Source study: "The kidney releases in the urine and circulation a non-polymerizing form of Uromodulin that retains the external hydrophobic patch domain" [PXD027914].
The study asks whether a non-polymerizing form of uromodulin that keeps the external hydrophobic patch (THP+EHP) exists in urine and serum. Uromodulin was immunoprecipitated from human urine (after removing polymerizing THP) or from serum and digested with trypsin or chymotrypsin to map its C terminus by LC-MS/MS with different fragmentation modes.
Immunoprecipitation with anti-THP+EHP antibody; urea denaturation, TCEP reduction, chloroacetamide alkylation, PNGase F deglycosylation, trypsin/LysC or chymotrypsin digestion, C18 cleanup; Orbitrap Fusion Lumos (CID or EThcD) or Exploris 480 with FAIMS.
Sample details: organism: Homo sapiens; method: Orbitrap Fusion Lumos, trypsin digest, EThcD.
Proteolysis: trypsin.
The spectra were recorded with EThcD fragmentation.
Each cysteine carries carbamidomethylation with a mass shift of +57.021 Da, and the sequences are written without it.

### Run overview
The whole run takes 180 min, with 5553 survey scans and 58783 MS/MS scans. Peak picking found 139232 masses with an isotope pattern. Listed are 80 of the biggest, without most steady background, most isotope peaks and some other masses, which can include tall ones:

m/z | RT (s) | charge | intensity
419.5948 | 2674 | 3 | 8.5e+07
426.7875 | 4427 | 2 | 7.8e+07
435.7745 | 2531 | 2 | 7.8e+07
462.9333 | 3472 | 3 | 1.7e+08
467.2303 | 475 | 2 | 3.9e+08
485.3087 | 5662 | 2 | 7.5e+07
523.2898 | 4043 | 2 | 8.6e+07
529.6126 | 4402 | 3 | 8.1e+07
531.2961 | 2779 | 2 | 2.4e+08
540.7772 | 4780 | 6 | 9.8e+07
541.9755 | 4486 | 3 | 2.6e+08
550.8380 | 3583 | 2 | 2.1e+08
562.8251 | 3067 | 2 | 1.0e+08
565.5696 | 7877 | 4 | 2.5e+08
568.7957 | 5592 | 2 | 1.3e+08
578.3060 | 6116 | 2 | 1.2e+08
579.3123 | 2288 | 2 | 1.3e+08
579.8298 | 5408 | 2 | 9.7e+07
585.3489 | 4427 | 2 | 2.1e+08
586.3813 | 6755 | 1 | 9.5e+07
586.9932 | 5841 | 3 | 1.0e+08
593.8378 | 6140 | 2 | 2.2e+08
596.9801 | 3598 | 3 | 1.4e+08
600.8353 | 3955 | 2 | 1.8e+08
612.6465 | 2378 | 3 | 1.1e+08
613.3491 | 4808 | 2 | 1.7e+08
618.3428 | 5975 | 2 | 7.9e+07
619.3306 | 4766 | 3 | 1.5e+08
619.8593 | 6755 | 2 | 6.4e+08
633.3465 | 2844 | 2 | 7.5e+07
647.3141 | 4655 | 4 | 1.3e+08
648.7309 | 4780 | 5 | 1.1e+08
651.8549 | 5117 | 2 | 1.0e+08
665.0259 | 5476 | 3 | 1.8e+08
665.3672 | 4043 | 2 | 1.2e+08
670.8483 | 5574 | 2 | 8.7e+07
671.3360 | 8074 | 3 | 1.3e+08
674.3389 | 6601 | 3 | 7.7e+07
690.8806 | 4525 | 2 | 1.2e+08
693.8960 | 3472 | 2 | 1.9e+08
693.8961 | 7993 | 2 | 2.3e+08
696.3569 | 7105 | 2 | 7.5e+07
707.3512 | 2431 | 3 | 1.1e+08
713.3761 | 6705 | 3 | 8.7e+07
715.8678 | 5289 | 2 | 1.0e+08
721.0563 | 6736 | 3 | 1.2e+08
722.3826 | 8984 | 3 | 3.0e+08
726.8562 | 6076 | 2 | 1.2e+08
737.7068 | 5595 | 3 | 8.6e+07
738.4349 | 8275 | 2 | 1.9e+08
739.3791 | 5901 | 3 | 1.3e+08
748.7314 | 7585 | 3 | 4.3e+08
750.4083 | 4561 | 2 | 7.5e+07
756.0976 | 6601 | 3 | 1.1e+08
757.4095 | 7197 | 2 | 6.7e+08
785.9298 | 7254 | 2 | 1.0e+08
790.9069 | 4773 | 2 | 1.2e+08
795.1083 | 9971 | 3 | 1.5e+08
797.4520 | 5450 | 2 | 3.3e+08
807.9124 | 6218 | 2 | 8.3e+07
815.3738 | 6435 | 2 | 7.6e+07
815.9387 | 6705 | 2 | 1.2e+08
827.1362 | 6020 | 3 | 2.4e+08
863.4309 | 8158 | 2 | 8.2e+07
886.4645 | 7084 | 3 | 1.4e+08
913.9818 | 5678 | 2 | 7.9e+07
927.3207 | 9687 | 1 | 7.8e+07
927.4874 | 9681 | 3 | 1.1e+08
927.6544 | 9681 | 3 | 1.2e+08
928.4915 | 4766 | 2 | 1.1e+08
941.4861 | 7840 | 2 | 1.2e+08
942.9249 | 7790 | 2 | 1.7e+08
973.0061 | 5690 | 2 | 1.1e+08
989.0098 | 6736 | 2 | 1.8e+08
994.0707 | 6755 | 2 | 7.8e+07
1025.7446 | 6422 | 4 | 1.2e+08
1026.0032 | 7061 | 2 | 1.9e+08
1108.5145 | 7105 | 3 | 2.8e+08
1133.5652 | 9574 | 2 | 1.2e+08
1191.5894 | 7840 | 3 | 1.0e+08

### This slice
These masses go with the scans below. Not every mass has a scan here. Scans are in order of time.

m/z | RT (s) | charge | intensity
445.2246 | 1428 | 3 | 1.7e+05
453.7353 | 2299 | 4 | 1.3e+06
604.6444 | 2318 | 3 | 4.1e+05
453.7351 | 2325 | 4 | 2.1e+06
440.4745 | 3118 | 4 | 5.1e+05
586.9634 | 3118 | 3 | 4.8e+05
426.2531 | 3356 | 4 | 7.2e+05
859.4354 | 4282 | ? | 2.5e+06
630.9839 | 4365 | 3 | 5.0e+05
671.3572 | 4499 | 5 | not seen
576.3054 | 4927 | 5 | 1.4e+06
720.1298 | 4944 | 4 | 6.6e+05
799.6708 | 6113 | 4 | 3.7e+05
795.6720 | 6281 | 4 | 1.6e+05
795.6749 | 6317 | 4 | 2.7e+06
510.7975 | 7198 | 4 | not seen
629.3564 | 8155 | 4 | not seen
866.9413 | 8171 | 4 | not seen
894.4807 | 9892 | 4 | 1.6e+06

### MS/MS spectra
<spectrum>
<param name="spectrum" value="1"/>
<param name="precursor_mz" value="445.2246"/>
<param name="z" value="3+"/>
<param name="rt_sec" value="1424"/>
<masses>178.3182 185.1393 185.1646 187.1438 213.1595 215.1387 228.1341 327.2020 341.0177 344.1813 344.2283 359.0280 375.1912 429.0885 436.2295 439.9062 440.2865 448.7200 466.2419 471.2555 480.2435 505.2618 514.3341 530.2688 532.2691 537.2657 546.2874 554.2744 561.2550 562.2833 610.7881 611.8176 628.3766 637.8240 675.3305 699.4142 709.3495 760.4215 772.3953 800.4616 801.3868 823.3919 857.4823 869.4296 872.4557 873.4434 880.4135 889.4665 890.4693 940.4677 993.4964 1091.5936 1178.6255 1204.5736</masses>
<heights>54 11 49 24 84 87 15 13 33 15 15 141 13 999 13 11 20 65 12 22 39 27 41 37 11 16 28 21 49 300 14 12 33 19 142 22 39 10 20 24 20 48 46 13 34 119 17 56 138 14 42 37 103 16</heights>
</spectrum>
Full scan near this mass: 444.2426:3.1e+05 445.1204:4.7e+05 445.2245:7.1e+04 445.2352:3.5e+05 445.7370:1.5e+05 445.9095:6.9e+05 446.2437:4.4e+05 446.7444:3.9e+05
Possible peptides:
- IVVDCAHGATYK (more likely than not, 70%)
- LVVDCAHGATYK (less likely, 20%)
I/L variants: identical fragment masses.
Explained peaks (best match): [(213.1595, "b2"), (185.1646, "a2"), (561.2550, "y10²⁺"), (1204.5736, "c11"), (610.7881, "y11²⁺"), (940.4677, "c9"), (869.4296, "c8"), (466.2419, "z4")]

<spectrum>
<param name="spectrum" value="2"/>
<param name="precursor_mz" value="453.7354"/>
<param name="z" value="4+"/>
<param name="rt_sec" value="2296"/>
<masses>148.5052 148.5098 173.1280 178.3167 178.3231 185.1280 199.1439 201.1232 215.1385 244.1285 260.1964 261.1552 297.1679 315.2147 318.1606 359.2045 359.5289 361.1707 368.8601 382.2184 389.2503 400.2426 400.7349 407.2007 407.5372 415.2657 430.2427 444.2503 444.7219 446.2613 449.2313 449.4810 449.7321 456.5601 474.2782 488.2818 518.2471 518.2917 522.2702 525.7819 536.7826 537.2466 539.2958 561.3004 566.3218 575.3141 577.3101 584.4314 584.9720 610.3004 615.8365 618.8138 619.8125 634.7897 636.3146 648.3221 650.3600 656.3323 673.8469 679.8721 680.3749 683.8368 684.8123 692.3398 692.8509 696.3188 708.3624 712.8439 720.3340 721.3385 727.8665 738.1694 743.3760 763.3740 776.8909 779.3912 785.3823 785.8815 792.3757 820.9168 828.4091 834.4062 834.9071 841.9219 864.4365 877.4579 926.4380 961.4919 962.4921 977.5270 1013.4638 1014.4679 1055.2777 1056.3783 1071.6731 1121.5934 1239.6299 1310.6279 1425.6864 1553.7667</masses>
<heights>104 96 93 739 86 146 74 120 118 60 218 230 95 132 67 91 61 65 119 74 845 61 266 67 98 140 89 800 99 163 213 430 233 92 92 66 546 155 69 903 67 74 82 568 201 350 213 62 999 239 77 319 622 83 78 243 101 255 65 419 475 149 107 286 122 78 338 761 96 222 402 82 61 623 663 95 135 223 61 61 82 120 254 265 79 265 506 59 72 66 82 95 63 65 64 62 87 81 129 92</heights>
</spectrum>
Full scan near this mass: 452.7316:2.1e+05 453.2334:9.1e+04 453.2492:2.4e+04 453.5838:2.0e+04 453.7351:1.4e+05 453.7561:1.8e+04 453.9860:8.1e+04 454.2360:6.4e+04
Possible peptides:
- KDKEGKPSYADFADLK (almost certain, 99%)
Explained peaks: [(525.7819, "c9²⁺"), (389.2503, "c3"), (444.2503, "c8²⁺"), (712.8439, "z13²⁺"), (776.8909, "z14²⁺"), (763.3740, "z7"), (619.8125, "z11²⁺"), (561.3004, "c10²⁺"), (518.2471, "b14³⁺"), (926.4380, "z8"), (449.4810, "parent-NH3⁴⁺"), (727.8665, "c13²⁺"), (575.3141, "c5"), (708.3624, "y6"), (618.8138, "c11²⁺"), (692.3398, "z6"), (400.7349, "c7²⁺"), (841.9219, "c15²⁺"), (656.3323, "y12²⁺"), (648.3221, "z12²⁺"), (610.3004, "b11²⁺"), (449.7321, "parent-NH3⁴⁺ isotope"), (261.1552, "c2"), (785.8815, "c14²⁺ isotope"), (260.1964, "y2"), (449.2313, "parent-H2O⁴⁺"), (577.3101, "z5"), (446.2613, "y4"), (518.2917, "c4"), (683.8368, "b12²⁺"), (785.3823, "c14²⁺"), (1425.6864, "z13+H"), (834.4062, "z15²⁺"), (368.8601, "b10³⁺"), (407.5372, "b11³⁺ isotope"), (779.3912, "y7"), (1014.4679, "z9 isotope"), (297.1679, "y5²⁺"), (359.2045, "z3"), (430.2427, "z4"), (1239.6299, "z11+H"), (1013.4638, "z9"), (407.2007, "b11³⁺"), (1121.5934, "c10"), (244.1285, "b2")]

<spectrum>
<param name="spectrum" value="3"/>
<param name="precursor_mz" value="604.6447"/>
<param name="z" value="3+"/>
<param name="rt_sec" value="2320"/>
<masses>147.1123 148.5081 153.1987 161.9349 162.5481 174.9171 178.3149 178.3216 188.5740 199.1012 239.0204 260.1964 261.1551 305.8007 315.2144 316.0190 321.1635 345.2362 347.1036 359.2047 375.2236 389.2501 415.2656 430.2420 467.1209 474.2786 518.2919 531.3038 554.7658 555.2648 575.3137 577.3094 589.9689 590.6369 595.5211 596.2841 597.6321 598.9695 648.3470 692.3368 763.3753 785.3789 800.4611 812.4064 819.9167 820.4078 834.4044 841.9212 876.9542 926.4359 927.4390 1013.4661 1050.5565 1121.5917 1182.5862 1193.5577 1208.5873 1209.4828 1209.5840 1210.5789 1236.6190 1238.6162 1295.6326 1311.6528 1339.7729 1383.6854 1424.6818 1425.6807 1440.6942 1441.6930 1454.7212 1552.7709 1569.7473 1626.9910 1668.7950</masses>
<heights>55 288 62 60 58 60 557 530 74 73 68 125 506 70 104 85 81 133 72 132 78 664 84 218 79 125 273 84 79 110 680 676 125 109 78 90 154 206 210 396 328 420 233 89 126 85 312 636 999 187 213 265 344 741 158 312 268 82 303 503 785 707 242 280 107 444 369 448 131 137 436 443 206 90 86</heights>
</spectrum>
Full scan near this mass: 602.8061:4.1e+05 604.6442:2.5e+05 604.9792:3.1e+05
Same neutral mass as scan 2, in a different charge state and at about the same time. Recurring here: scan 2's z3, z4, z5, z6, z7, z8, z9 and z15²⁺.
Possible peptides:
- KDKEGKPSYADFADLK (almost certain, 99%)
Explained peaks: [(1236.6190, "c11"), (1121.5917, "c10"), (1238.6162, "z11"), (575.3137, "c5"), (577.3094, "z5"), (389.2501, "c3"), (841.9212, "c15²⁺"), (261.1551, "c2"), (1425.6807, "z13+H"), (1383.6854, "c12"), (1552.7709, "z14"), (1454.7212, "c13"), (785.3789, "c14²⁺"), (692.3368, "z6"), (1424.6818, "z13"), (1050.5565, "c9"), (763.3753, "z7"), (834.4044, "z15²⁺"), (1311.6528, "y12"), (518.2919, "c4"), (1013.4661, "z9"), (1295.6326, "z12"), (800.4611, "c7"), (430.2420, "z4"), (927.4390, "z8+H"), (598.9695, "parent-NH3³⁺"), (1569.7473, "c14"), (926.4359, "z8"), (1441.6930, "y13 isotope"), (359.2047, "z3"), (1440.6942, "y13"), (260.1964, "y2"), (555.2648, "y10-NH3²⁺"), (554.7658, "y10-H2O²⁺"), (375.2236, "y3"), (147.1123, "y1")]

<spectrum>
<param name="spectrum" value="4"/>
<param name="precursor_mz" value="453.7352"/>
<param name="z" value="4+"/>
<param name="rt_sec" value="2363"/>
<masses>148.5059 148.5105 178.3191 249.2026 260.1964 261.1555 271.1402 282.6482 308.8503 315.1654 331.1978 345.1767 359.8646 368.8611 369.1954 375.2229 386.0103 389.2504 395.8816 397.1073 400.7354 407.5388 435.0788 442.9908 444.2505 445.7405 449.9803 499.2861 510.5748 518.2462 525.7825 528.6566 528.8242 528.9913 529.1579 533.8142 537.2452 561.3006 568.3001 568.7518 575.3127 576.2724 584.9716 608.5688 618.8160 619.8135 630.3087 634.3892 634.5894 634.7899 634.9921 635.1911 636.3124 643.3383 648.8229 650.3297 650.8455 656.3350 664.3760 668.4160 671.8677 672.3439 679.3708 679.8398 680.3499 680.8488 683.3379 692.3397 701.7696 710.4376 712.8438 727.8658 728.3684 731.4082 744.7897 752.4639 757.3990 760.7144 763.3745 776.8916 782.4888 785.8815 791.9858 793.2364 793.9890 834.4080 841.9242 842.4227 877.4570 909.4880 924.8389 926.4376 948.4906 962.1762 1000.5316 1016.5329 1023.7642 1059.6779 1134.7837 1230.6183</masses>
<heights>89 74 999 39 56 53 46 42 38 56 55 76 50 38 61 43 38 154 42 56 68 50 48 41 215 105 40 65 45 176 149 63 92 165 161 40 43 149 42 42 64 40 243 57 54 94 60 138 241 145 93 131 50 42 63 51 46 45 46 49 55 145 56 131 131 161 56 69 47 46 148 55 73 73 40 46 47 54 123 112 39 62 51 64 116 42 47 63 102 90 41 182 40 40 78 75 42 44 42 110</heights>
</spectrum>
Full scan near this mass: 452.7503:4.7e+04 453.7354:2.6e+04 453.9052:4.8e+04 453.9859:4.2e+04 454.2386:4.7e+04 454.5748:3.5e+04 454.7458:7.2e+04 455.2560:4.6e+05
The same neutral mass as scan 3, at another charge. Shared peaks include scan 3's c5, c15²⁺, y2, y3, z6, z7, z8 and z15²⁺.
Possible peptides:
- KDKEGKPSYADFADLK (almost certain, 99%)
Explained peaks: [(444.2505, "c8²⁺"), (926.4376, "z8"), (518.2462, "b14³⁺"), (389.2504, "c3"), (525.7825, "c9²⁺"), (561.3006, "c10²⁺"), (712.8438, "z13²⁺"), (763.3745, "z7"), (776.8916, "z14²⁺"), (619.8135, "z11²⁺"), (728.3684, "c13²⁺ isotope"), (692.3397, "z6"), (400.7354, "c7²⁺"), (575.3127, "c5"), (842.4227, "y15²⁺"), (315.1654, "int KEG"), (260.1964, "y2"), (727.8658, "c13²⁺"), (618.8160, "c11²⁺"), (261.1555, "c2"), (841.9242, "c15²⁺"), (656.3350, "y12²⁺"), (375.2229, "y3"), (834.4080, "z15²⁺"), (368.8611, "b10³⁺")]

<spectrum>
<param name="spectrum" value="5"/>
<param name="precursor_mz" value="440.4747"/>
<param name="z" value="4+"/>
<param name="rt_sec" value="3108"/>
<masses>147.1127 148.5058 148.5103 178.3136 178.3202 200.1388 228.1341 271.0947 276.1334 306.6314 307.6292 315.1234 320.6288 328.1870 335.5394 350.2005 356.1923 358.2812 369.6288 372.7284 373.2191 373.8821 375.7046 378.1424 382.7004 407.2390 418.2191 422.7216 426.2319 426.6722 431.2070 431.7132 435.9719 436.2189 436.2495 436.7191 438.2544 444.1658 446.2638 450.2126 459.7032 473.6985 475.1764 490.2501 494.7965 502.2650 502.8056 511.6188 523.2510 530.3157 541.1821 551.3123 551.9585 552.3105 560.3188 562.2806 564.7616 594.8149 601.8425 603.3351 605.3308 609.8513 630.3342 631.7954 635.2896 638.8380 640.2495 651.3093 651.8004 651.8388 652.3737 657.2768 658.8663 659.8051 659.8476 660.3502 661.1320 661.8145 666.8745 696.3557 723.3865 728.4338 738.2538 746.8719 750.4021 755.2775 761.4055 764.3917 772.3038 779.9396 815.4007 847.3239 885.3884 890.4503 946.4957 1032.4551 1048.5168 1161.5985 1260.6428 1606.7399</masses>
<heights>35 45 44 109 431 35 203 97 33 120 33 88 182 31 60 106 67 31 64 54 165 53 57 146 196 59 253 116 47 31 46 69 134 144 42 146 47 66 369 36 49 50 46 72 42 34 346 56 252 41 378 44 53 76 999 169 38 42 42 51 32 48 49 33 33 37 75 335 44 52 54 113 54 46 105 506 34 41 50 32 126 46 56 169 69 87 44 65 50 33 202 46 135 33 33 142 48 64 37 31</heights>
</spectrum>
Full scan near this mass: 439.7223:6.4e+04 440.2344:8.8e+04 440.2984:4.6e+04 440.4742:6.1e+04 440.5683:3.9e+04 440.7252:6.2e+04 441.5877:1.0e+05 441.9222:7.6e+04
Possible peptides:
- HCENVDIFILHPHK (almost certain, 99%)
Explained peaks: [(560.3188, "y9²⁺"), (541.1821, "b4"), (446.2638, "y7²⁺"), (502.8056, "y8²⁺"), (815.4007, "c13²⁺"), (320.6288, "b5²⁺"), (746.8719, "c12²⁺"), (378.1424, "b6²⁺"), (436.2189, "parent-NH3⁴⁺"), (1032.4551, "c8"), (885.3884, "c7"), (435.9719, "parent-H2O⁴⁺"), (723.3865, "z12²⁺"), (657.2768, "c5"), (271.0947, "b4²⁺"), (315.1234, "c2"), (755.2775, "b6"), (552.3105, "z9²⁺"), (640.2495, "b5"), (444.1658, "c3"), (369.6288, "b6-NH3²⁺"), (335.5394, "y8³⁺"), (738.2538, "b6-NH3"), (658.8663, "z11²⁺"), (372.7284, "y6²⁺"), (373.8821, "y9³⁺"), (666.8745, "y11²⁺"), (772.3038, "c6"), (609.8513, "y10²⁺"), (438.2544, "z7²⁺"), (728.4338, "z6"), (551.3123, "y9-H2O²⁺"), (494.7965, "z8²⁺"), (601.8425, "z10²⁺"), (564.7616, "b9²⁺"), (147.1127, "y1"), (502.2650, "z4"), (328.1870, "int VDI")]

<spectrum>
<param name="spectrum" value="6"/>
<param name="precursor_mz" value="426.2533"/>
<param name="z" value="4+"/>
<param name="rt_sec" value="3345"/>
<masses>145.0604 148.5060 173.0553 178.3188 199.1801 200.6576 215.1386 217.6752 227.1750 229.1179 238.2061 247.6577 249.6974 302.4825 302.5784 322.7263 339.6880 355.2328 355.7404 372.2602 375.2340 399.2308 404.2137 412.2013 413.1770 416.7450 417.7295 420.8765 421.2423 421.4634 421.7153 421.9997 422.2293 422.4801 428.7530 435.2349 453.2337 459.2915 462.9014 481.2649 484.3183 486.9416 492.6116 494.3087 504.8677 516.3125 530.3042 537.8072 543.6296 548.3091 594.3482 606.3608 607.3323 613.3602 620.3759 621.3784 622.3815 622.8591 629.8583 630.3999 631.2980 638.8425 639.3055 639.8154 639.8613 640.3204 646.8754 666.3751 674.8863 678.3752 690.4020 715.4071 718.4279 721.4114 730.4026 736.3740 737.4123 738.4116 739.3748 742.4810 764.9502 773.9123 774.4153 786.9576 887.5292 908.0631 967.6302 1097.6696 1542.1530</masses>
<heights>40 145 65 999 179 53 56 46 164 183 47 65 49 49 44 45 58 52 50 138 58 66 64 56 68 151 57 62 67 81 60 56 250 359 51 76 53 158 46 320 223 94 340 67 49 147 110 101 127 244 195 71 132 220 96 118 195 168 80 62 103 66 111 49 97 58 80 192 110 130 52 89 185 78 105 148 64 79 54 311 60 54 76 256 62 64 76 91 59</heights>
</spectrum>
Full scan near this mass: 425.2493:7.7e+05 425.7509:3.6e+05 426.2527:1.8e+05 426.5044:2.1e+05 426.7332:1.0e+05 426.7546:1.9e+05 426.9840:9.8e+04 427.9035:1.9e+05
Possible peptides:
- LIQSGLIKPEELPHK (almost certain, 99%)
Explained peaks: [(492.6116, "y13³⁺"), (481.2649, "z8²⁺"), (742.4810, "c7"), (786.9576, "c14²⁺"), (484.3183, "c9²⁺"), (613.3602, "c11²⁺"), (594.3482, "z10²⁺"), (666.3751, "z12²⁺"), (718.4279, "c13²⁺"), (199.1801, "a2"), (622.8591, "z11²⁺"), (227.1750, "b2"), (459.2915, "c4"), (736.3740, "z6"), (516.3125, "c5"), (372.2602, "c3"), (607.3323, "z5"), (530.3042, "y14³⁺"), (730.4026, "z13²⁺"), (537.8072, "z9²⁺"), (738.4116, "y13²⁺"), (967.6302, "c9"), (494.3087, "y4"), (247.6577, "y4²⁺"), (421.9997, "parent-NH3⁴⁺"), (355.2328, "b3")]

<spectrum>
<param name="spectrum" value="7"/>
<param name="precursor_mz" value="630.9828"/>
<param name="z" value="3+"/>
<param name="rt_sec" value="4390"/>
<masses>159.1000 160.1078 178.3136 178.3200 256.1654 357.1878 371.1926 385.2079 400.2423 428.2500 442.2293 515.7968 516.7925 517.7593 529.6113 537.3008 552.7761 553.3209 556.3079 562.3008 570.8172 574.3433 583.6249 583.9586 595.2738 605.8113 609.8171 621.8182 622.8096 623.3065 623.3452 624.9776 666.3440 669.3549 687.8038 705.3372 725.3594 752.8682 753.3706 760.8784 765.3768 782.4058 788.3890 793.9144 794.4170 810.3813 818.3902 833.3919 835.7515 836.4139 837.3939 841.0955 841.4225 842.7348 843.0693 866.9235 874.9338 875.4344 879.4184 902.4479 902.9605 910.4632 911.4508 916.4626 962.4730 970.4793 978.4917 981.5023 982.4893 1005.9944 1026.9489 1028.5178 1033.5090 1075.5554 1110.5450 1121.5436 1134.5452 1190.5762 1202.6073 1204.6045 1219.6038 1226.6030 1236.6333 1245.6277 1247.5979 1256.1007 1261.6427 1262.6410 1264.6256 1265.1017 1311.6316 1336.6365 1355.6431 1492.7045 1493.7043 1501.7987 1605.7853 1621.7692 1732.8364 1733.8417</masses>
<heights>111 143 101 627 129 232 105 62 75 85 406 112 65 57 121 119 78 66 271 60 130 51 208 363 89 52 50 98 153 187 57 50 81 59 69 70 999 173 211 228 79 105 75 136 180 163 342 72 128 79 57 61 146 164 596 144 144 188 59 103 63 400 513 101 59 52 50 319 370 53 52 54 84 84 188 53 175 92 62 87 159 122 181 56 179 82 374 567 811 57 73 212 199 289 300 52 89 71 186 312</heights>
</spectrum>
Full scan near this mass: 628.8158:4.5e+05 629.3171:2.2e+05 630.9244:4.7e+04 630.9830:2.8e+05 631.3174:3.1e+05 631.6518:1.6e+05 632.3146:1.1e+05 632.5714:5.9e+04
Possible peptides:
- AALDAPEPEAFPEHLQR (almost certain, 99%)
Explained peaks: [(725.3594, "y12²⁺"), (911.4508, "c9"), (442.2293, "b5"), (910.4632, "z7"), (982.4893, "c10"), (583.9586, "y15³⁺ isotope"), (818.3902, "y14²⁺"), (981.5023, "z8"), (1733.8417, "c16"), (1493.7043, "c14 isotope"), (1492.7045, "c14"), (556.3079, "c6"), (760.8784, "y13²⁺"), (1336.6365, "z11"), (753.3706, "z13²⁺ isotope"), (583.6249, "y15³⁺"), (1355.6431, "c13"), (1110.5450, "z9"), (875.4344, "y15²⁺ isotope"), (1732.8364, "z15"), (752.8682, "z13²⁺"), (810.3813, "z14²⁺"), (874.9338, "y15²⁺"), (866.9235, "z15²⁺"), (160.1078, "c2"), (256.1654, "b3"), (1226.6030, "c12"), (537.3008, "z4"), (159.1000, "z1"), (782.4058, "c8"), (371.1926, "b4"), (902.4479, "z16²⁺"), (1605.7853, "c15"), (666.3440, "z5"), (765.3768, "b8"), (400.2423, "z3"), (553.3209, "y4"), (624.9776, "parent-H2O³⁺")]

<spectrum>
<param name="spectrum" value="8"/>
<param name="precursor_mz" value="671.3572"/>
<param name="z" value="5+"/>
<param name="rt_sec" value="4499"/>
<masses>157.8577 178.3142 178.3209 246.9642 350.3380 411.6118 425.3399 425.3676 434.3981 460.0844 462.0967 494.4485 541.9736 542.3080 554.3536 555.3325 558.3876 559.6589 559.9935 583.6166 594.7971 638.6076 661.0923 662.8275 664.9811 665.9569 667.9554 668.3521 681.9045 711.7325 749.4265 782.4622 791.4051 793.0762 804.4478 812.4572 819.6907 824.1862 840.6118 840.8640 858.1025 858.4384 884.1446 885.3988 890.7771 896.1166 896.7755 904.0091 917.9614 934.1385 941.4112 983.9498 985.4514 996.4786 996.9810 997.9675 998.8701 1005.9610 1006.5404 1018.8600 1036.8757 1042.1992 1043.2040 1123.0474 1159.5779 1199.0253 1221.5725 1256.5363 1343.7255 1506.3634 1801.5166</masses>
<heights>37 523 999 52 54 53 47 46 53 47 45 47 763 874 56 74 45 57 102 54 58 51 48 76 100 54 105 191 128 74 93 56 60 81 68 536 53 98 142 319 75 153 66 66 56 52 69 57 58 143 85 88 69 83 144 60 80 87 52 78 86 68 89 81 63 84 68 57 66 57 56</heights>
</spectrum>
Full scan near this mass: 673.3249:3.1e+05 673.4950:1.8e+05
Possible peptides:
- QTDELTGMTNIEVLDAKDRPAAGKDIRPAVK (highly likely, 90%)
Explained peaks: [(858.4384, "c24³⁺ isotope"), (996.9810, "c18²⁺ isotope"), (934.1385, "c26³⁺"), (681.9045, "z13²⁺"), (559.9935, "z16³⁺ isotope"), (749.4265, "z21³⁺"), (996.4786, "c18²⁺"), (1123.0474, "c20²⁺"), (858.1025, "c24³⁺"), (555.3325, "z11²⁺"), (711.7325, "z20³⁺"), (1042.1992, "c29³⁺"), (1221.5725, "c11"), (559.6589, "z16³⁺"), (782.4622, "z7"), (890.7771, "b25³⁺"), (554.3536, "z5")]

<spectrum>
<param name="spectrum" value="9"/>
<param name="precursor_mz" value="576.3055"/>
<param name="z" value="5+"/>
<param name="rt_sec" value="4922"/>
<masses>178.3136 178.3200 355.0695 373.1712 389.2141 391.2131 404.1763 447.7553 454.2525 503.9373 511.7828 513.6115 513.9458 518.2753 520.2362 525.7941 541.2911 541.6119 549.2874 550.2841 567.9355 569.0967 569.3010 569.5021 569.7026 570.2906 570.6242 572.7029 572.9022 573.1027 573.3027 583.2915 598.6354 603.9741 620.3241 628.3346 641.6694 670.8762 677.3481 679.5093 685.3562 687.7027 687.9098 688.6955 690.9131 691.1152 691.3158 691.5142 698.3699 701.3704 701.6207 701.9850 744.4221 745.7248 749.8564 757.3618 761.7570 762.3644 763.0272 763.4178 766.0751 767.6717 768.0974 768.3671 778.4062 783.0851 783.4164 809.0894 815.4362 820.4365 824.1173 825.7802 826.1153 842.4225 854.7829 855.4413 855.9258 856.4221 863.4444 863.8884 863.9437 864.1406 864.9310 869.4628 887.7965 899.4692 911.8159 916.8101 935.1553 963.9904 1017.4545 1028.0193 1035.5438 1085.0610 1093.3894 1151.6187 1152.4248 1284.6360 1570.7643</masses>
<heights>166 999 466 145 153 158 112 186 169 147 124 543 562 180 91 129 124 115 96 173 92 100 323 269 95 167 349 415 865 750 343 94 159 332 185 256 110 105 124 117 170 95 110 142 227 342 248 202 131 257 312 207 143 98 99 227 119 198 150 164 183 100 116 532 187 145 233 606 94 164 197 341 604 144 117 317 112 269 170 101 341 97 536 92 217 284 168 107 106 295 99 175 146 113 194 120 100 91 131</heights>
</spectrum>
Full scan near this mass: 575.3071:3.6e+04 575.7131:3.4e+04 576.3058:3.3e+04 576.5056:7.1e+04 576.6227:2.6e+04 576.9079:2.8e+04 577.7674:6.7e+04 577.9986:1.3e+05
Possible peptides:
- EAGEKIVDLLTPGNANASEQLKEHVSK (almost certain, 99%)
Explained peaks: [(572.9022, "parent-NH3⁵⁺"), (573.1027, "parent-NH3⁵⁺ isotope"), (809.0894, "c23³⁺"), (826.1153, "z23³⁺ isotope"), (572.7029, "parent-H2O⁵⁺"), (573.3027, "parent-NH3⁵⁺ 2nd isotope"), (825.7802, "z23³⁺"), (603.9741, "y17³⁺"), (963.9904, "c19²⁺"), (899.4692, "c18²⁺"), (628.3346, "b6"), (783.4164, "z22³⁺ isotope"), (887.7965, "c25³⁺"), (620.3241, "z11²⁺"), (766.0751, "c22³⁺"), (1028.0193, "c20²⁺"), (685.3562, "y12²⁺"), (454.2525, "z4"), (570.2906, "y16³⁺"), (763.4178, "c15²⁺"), (820.4365, "c16²⁺"), (598.6354, "z17³⁺"), (783.0851, "z22³⁺"), (842.4225, "b8"), (744.4221, "c7"), (525.7941, "b10-H2O²⁺"), (677.3481, "z12²⁺"), (541.2911, "z9²⁺"), (1151.6187, "b11-H2O"), (854.7829, "c24³⁺"), (404.1763, "c4"), (641.6694, "y18³⁺"), (916.8101, "y26³⁺"), (670.8762, "c13²⁺"), (583.2915, "z5")]

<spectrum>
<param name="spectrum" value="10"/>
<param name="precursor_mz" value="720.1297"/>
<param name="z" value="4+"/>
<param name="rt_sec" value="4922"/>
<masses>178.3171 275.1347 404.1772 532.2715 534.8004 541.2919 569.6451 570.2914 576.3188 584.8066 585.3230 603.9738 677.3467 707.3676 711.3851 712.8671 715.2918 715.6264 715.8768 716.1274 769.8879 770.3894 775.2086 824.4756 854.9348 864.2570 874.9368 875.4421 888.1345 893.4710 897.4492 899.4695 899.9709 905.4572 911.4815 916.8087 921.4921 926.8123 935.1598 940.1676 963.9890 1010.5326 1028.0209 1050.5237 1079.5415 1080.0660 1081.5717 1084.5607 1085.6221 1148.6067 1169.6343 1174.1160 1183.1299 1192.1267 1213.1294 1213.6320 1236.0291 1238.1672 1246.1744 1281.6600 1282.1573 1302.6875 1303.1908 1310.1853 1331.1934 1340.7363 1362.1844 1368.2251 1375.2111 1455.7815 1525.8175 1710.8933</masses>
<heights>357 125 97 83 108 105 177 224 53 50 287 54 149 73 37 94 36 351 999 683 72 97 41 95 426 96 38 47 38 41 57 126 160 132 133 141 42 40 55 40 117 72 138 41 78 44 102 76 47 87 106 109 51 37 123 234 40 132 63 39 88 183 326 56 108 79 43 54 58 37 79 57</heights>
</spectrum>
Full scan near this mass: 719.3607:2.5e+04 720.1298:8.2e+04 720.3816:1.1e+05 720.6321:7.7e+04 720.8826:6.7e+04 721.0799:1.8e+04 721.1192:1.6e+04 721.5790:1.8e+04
The same neutral mass as scan 9, at another charge and at about the same time. Recurring here: that scan's c4, c18²⁺, c19²⁺, c20²⁺, y16³⁺, y17³⁺, z9²⁺ and z12²⁺.
Possible peptides:
- EAGEKIVDLLTPGNANASEQLKEHVSK (almost certain, 99%)
Explained peaks: [(715.8768, "parent-NH3⁴⁺"), (716.1274, "parent-NH3⁴⁺ isotope"), (854.9348, "y16²⁺"), (715.6264, "parent-H2O⁴⁺"), (1303.1908, "z24²⁺ isotope"), (585.3230, "b11²⁺"), (1213.6320, "c23²⁺ isotope"), (570.2914, "y16³⁺"), (1302.6875, "z24²⁺"), (899.9709, "c18²⁺ isotope"), (677.3467, "z12²⁺"), (1028.0209, "c20²⁺"), (911.4815, "z26³⁺"), (1238.1672, "z23²⁺"), (905.4572, "y17²⁺"), (899.4695, "c18²⁺"), (275.1347, "c3"), (1213.1294, "c23²⁺"), (963.9890, "c19²⁺"), (1174.1160, "z22²⁺"), (534.8004, "b10²⁺"), (1331.1934, "c25²⁺"), (1169.6343, "b11"), (541.2919, "z9²⁺"), (1081.5717, "z9"), (770.3894, "z14²⁺ isotope"), (404.1772, "c4"), (824.4756, "z7"), (712.8671, "z13²⁺"), (1282.1573, "c24²⁺ isotope"), (1148.6067, "c22²⁺"), (532.2715, "c5"), (1340.7363, "c13"), (1525.8175, "c15"), (1084.5607, "c21²⁺"), (769.8879, "z14²⁺"), (1010.5326, "z19²⁺"), (1246.1744, "y23²⁺"), (897.4492, "z17²⁺"), (1710.8933, "c17"), (603.9738, "y17³⁺"), (576.3188, "b11-H2O²⁺"), (584.8066, "z10²⁺"), (1085.6221, "c10"), (1281.6600, "c24²⁺"), (711.3851, "z6")]

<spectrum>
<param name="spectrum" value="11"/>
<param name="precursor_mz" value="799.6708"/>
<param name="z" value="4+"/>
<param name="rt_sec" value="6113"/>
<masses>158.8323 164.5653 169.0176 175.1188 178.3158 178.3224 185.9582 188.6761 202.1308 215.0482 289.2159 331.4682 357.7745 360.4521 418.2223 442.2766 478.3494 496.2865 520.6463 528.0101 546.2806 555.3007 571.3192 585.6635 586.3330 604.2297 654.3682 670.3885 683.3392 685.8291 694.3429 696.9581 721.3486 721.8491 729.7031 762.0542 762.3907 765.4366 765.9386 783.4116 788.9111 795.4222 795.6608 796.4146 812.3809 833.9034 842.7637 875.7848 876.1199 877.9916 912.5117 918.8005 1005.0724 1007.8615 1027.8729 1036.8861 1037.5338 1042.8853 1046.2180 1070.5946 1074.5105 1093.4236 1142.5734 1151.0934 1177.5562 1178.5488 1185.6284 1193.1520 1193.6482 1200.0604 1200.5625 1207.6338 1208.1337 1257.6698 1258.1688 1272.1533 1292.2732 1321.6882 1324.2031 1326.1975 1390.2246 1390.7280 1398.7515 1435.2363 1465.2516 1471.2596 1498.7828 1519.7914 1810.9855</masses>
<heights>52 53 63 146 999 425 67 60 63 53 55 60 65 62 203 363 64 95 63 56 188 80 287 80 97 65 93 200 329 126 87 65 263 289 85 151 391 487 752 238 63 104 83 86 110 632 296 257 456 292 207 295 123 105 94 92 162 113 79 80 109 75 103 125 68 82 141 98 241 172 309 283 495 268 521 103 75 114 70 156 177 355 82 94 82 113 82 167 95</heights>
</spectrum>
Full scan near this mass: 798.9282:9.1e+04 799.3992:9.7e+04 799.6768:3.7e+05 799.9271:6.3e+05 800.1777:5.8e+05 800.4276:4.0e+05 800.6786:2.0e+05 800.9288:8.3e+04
Possible peptides:
- RPVQHEYVDM(+15.99)VAPQPPPVQVIEVEPAVR (highly likely, 90%)
Explained peaks: [(765.9386, "y14²⁺ isotope"), (833.9034, "b14²⁺"), (1208.1337, "c21²⁺ isotope"), (765.4366, "y14²⁺"), (876.1199, "b23³⁺ isotope"), (762.3907, "b20³⁺ isotope"), (442.2766, "y4"), (842.7637, "b22³⁺"), (918.8005, "b24³⁺"), (877.9916, "y16²⁺"), (721.8491, "b12²⁺ isotope"), (571.3192, "y5"), (1207.6338, "c21²⁺"), (721.3486, "b12²⁺"), (875.7848, "b23³⁺"), (783.4116, "z7"), (912.5117, "y8"), (670.3885, "y6"), (1519.7914, "c27²⁺"), (1037.5338, "c18²⁺"), (762.0542, "b20³⁺"), (175.1188, "y1"), (685.8291, "b11²⁺"), (1151.0934, "c20²⁺"), (1321.6882, "c23²⁺"), (1007.8615, "b27³⁺"), (1272.1533, "c22²⁺"), (1142.5734, "b20²⁺"), (654.3682, "z6"), (694.3429, "c11²⁺"), (555.3007, "z5")]

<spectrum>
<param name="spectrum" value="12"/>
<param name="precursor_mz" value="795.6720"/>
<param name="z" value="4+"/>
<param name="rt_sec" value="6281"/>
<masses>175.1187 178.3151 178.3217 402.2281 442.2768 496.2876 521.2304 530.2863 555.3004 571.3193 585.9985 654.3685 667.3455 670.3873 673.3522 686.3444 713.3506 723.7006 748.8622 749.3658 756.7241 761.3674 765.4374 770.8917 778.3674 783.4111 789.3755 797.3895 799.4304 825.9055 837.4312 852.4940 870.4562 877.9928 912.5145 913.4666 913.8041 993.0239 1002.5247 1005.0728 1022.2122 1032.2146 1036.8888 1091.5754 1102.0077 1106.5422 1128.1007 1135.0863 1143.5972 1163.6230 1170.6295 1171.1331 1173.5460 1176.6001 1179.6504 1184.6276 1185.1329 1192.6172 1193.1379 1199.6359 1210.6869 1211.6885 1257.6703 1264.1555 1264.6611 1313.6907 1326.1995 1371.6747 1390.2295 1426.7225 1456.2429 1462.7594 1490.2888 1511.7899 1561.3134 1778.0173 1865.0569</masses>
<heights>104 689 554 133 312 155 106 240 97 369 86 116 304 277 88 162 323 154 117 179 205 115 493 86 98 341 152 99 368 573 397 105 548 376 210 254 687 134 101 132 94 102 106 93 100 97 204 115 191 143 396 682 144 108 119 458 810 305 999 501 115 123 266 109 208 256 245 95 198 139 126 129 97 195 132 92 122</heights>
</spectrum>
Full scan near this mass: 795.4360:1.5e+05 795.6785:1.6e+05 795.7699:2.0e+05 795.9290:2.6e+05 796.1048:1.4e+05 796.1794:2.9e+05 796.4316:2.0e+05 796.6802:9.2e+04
Relative to scan 11, this peptide measures about 16.00 Da lighter. Recurring here: that scan's y5, y6, y8, y14²⁺, y16²⁺, z5, z6 and z7. Moved by the same mass, divided by the ion's charge: that scan's b12²⁺ to 713.3506, b14²⁺ to 825.9055, b20³⁺ to 756.7241, b22³⁺ to 837.4312, b23³⁺ to 870.4562.
Possible peptides:
- RPVQHEYVDMVAPQPPPVQVIEVEPAVR (highly likely, 90%)
Explained peaks: [(913.8041, "b24³⁺ isotope"), (825.9055, "b14²⁺"), (870.4562, "b23³⁺"), (1199.6359, "c21²⁺"), (765.4374, "y14²⁺"), (837.4312, "b22³⁺"), (877.9928, "y16²⁺"), (571.3193, "y5"), (799.4304, "y7"), (783.4111, "z7"), (713.3506, "b12²⁺"), (442.2768, "y4"), (670.3873, "y6"), (1313.6907, "c23²⁺"), (913.4666, "b24³⁺"), (912.5145, "y8"), (1264.6611, "c22²⁺ isotope"), (756.7241, "b20³⁺"), (1511.7899, "c27²⁺"), (686.3444, "c11²⁺"), (723.7006, "b19³⁺"), (654.3685, "z6"), (1264.1555, "c22²⁺"), (175.1187, "y1"), (1002.5247, "b27³⁺"), (1106.5422, "b9-H2O"), (555.3004, "z5"), (1371.6747, "c11")]

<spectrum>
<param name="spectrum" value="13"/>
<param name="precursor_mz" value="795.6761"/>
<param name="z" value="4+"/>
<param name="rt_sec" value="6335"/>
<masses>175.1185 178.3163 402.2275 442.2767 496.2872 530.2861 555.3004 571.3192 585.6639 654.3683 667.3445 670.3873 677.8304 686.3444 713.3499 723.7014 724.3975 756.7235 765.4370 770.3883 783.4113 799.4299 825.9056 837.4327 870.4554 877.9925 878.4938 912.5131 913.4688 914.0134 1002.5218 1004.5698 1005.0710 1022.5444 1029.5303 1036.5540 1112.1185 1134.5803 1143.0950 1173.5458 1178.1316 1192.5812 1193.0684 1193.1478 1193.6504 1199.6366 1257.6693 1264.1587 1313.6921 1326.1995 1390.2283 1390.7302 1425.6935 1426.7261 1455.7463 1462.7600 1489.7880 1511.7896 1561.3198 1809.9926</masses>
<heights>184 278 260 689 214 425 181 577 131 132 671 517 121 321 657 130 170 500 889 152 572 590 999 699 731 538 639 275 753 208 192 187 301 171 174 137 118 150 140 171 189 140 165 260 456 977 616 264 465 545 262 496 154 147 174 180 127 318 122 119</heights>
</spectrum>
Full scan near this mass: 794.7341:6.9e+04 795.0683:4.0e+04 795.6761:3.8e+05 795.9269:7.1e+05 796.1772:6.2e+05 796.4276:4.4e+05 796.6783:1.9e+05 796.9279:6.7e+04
The same precursor as scan 12. Recurring here: scan 12's y6, y7, y8, y14²⁺, y16²⁺, z5, z6 and z7.
Possible peptides:
- RPVQHEYVDMVAPQPPPVQVIEVEPAVR (almost certain, 99%)
Explained peaks: [(825.9056, "b14²⁺"), (1199.6366, "c21²⁺"), (765.4370, "y14²⁺"), (913.4688, "b24³⁺"), (870.4554, "b23³⁺"), (837.4327, "b22³⁺"), (442.2767, "y4"), (713.3499, "b12²⁺"), (878.4938, "y16²⁺ isotope"), (799.4299, "y7"), (571.3192, "y5"), (783.4113, "z7"), (877.9925, "y16²⁺"), (670.3873, "y6"), (756.7235, "b20³⁺"), (1313.6921, "c23²⁺"), (686.3444, "c11²⁺"), (1511.7896, "c27²⁺"), (912.5131, "y8"), (1264.1587, "c22²⁺"), (1002.5218, "b27³⁺"), (175.1185, "y1"), (555.3004, "z5"), (1455.7463, "z26²⁺"), (1029.5303, "c18²⁺"), (1425.6935, "b12"), (770.3883, "c13²⁺"), (1134.5803, "b20²⁺"), (1143.0950, "c20²⁺"), (654.3683, "z6"), (723.7014, "b19³⁺"), (677.8304, "b11²⁺"), (1809.9926, "z17")]

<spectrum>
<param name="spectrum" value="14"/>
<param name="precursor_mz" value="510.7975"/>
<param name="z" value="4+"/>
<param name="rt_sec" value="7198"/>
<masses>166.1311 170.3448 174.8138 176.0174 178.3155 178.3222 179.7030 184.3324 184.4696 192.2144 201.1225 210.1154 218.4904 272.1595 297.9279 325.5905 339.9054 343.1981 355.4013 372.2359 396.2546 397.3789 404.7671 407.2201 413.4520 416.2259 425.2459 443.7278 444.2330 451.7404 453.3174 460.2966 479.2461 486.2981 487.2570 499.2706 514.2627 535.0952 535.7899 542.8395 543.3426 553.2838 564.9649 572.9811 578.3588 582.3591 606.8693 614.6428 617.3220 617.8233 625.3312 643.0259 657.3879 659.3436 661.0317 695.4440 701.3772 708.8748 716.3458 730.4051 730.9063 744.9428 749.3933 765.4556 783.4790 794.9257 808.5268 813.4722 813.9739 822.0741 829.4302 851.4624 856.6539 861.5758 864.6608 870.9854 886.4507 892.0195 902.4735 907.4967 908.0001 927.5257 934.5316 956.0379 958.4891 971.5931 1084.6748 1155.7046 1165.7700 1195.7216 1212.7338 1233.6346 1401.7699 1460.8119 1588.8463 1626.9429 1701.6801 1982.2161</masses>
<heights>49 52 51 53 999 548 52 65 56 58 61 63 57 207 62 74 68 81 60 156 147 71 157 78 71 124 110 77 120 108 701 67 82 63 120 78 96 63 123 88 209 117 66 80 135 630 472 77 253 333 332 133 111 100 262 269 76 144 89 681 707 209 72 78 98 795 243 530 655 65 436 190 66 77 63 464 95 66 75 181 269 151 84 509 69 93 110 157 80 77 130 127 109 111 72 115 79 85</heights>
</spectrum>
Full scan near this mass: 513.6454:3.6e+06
Possible peptides:
- LPKPELIYLAGLYHDIGK (highly likely, 90%)
Explained peaks: [(794.9257, "z14²⁺"), (730.9063, "z13²⁺ isotope"), (453.3174, "c4"), (730.4051, "z13²⁺"), (813.9739, "c14²⁺ isotope"), (582.3591, "c5"), (813.4722, "c14²⁺"), (956.0379, "c17²⁺"), (606.8693, "c11²⁺"), (870.9854, "c15²⁺"), (829.4302, "z7"), (617.8233, "z11²⁺ isotope"), (625.3312, "y11²⁺"), (695.4440, "c6"), (908.0001, "z16²⁺ isotope"), (617.3220, "z11²⁺"), (808.5268, "c7"), (744.9428, "c13²⁺"), (851.4624, "y15²⁺"), (907.4967, "z16²⁺"), (404.7671, "c7²⁺"), (1155.7046, "c10"), (927.5257, "c16²⁺"), (396.2546, "b7²⁺"), (578.3588, "c10²⁺"), (643.0259, "y17³⁺"), (1212.7338, "c11"), (1233.6346, "z11"), (416.2259, "z4"), (535.7899, "z10²⁺"), (487.2570, "y9²⁺"), (553.2838, "z5"), (1460.8119, "z13+H"), (1084.6748, "c9"), (451.7404, "y8²⁺"), (886.4507, "z8"), (971.5931, "c8"), (716.3458, "z6"), (542.8395, "c9²⁺"), (479.2461, "z9²⁺"), (443.7278, "z8²⁺"), (902.4735, "y8"), (1588.8463, "z14"), (486.2981, "c8²⁺")]

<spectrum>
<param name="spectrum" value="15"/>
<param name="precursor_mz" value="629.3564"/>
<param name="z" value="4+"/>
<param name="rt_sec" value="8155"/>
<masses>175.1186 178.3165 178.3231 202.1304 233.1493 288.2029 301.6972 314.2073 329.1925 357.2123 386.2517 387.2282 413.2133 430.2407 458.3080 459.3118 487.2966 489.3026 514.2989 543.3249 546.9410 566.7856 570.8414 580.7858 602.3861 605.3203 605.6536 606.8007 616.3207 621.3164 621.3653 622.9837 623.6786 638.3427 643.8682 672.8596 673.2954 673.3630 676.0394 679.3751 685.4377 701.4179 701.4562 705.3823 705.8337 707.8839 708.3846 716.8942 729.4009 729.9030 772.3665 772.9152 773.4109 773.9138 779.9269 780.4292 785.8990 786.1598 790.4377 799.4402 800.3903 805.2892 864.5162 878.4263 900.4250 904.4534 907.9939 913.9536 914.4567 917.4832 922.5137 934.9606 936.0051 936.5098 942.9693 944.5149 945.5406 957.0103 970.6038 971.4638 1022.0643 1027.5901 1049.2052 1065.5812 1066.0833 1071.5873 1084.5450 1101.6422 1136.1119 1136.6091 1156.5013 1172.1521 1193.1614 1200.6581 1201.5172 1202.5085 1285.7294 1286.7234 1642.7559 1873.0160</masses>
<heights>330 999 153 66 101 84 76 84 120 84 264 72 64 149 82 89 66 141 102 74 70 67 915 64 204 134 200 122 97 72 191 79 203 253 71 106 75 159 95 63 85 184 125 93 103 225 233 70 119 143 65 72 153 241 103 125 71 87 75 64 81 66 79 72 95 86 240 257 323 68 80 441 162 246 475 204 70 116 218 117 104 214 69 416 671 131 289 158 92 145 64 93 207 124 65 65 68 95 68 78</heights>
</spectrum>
Possible peptides:
- VKEIVDRLEWEGPVYVISAIAK (almost certain, 99%)
Explained peaks: [(1066.0833, "c18²⁺ isotope"), (1065.5812, "c18²⁺"), (386.2517, "z4"), (638.3427, "b16³⁺"), (773.9138, "z14²⁺ isotope"), (907.9939, "z16²⁺"), (708.3846, "y13-NH3²⁺"), (707.8839, "c11²⁺"), (970.6038, "c8"), (1193.1614, "c21²⁺"), (602.3861, "y6"), (605.6536, "b15³⁺ isotope"), (701.4179, "c6"), (1101.6422, "z11"), (773.4109, "z14²⁺"), (1136.6091, "z20²⁺ isotope"), (489.3026, "y5"), (605.3203, "b15³⁺"), (1071.5873, "z19²⁺"), (701.4562, "y7"), (957.0103, "b16²⁺"), (1022.0643, "c17²⁺"), (1286.7234, "c10 isotope"), (676.0394, "b17³⁺"), (1136.1119, "z20²⁺"), (685.4377, "z7"), (314.2073, "y3-NH3"), (357.2123, "b3"), (864.5162, "y8"), (301.6972, "y6²⁺"), (716.8942, "y13²⁺"), (1285.7294, "c10"), (202.1304, "z2")]

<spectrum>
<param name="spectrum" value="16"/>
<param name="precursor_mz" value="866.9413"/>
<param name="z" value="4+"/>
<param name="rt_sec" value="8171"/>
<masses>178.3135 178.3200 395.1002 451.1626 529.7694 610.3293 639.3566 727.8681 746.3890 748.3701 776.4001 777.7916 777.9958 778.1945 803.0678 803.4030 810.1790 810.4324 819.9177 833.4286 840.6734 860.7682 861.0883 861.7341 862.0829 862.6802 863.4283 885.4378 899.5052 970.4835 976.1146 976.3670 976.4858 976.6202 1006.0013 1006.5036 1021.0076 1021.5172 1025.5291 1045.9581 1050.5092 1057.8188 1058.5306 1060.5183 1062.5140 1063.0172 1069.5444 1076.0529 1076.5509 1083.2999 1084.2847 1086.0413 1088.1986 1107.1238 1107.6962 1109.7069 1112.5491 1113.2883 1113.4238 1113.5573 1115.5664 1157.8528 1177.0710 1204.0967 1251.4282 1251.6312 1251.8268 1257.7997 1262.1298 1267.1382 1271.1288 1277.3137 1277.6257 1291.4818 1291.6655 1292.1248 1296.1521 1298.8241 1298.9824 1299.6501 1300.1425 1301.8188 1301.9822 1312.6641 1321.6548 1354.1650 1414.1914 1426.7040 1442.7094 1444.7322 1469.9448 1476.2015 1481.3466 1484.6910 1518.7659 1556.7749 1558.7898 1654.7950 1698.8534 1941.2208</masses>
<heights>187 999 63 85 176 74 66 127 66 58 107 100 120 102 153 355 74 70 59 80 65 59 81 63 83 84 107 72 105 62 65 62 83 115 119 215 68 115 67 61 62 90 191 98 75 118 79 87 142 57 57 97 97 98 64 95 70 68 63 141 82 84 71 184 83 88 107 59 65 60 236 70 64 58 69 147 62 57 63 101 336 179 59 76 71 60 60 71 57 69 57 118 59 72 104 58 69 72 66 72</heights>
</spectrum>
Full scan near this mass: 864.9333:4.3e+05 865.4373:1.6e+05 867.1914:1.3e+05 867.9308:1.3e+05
Possible peptides:
- HLGTVGGLFDPQGERGEFIPGLEPEGDETIIGK (highly likely, 90%)
Explained peaks: [(803.4030, "b23³⁺ isotope"), (1006.5036, "b19²⁺ isotope"), (1058.5306, "y10"), (1204.0967, "b23²⁺"), (529.7694, "y10²⁺"), (803.0678, "b23³⁺"), (1292.1248, "y24²⁺"), (1076.5509, "b11-H2O"), (727.8681, "y14²⁺"), (1006.0013, "b19²⁺"), (1476.2015, "c28²⁺"), (1021.5172, "z19²⁺ isotope"), (776.4001, "z15²⁺"), (899.5052, "c9"), (862.6802, "parent-NH3⁴⁺"), (1177.0710, "y22-H2O²⁺"), (1112.5491, "c32³⁺"), (1021.0076, "z19²⁺"), (639.3566, "c7"), (1698.8534, "z16"), (1414.1914, "z26²⁺"), (1354.1650, "c26²⁺"), (819.9177, "c16²⁺"), (748.3701, "y21³⁺"), (1442.7094, "z27²⁺")]

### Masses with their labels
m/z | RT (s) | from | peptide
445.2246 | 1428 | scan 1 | IVVDCAHGATYK (I or L uncertain)
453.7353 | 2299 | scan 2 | KDKEGKPSYADFADLK
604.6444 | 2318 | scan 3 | KDKEGKPSYADFADLK
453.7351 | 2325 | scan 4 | KDKEGKPSYADFADLK
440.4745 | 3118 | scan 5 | HCENVDIFILHPHK
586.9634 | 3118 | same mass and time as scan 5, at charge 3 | HCENVDIFILHPHK
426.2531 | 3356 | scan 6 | LIQSGLIKPEELPHK
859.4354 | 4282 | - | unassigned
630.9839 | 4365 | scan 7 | AALDAPEPEAFPEHLQR
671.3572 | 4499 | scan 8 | QTDELTGMTNIEVLDAKDRPAAGKDIRPAVK
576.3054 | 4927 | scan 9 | EAGEKIVDLLTPGNANASEQLKEHVSK
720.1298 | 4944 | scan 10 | EAGEKIVDLLTPGNANASEQLKEHVSK
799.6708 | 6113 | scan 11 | RPVQHEYVDM(+15.99)VAPQPPPVQVIEVEPAVR
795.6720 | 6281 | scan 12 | RPVQHEYVDMVAPQPPPVQVIEVEPAVR
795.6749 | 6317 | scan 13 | RPVQHEYVDMVAPQPPPVQVIEVEPAVR
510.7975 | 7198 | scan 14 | LPKPELIYLAGLYHDIGK
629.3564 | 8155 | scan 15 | VKEIVDRLEWEGPVYVISAIAK
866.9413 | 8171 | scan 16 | HLGTVGGLFDPQGERGEFIPGLEPEGDETIIGK
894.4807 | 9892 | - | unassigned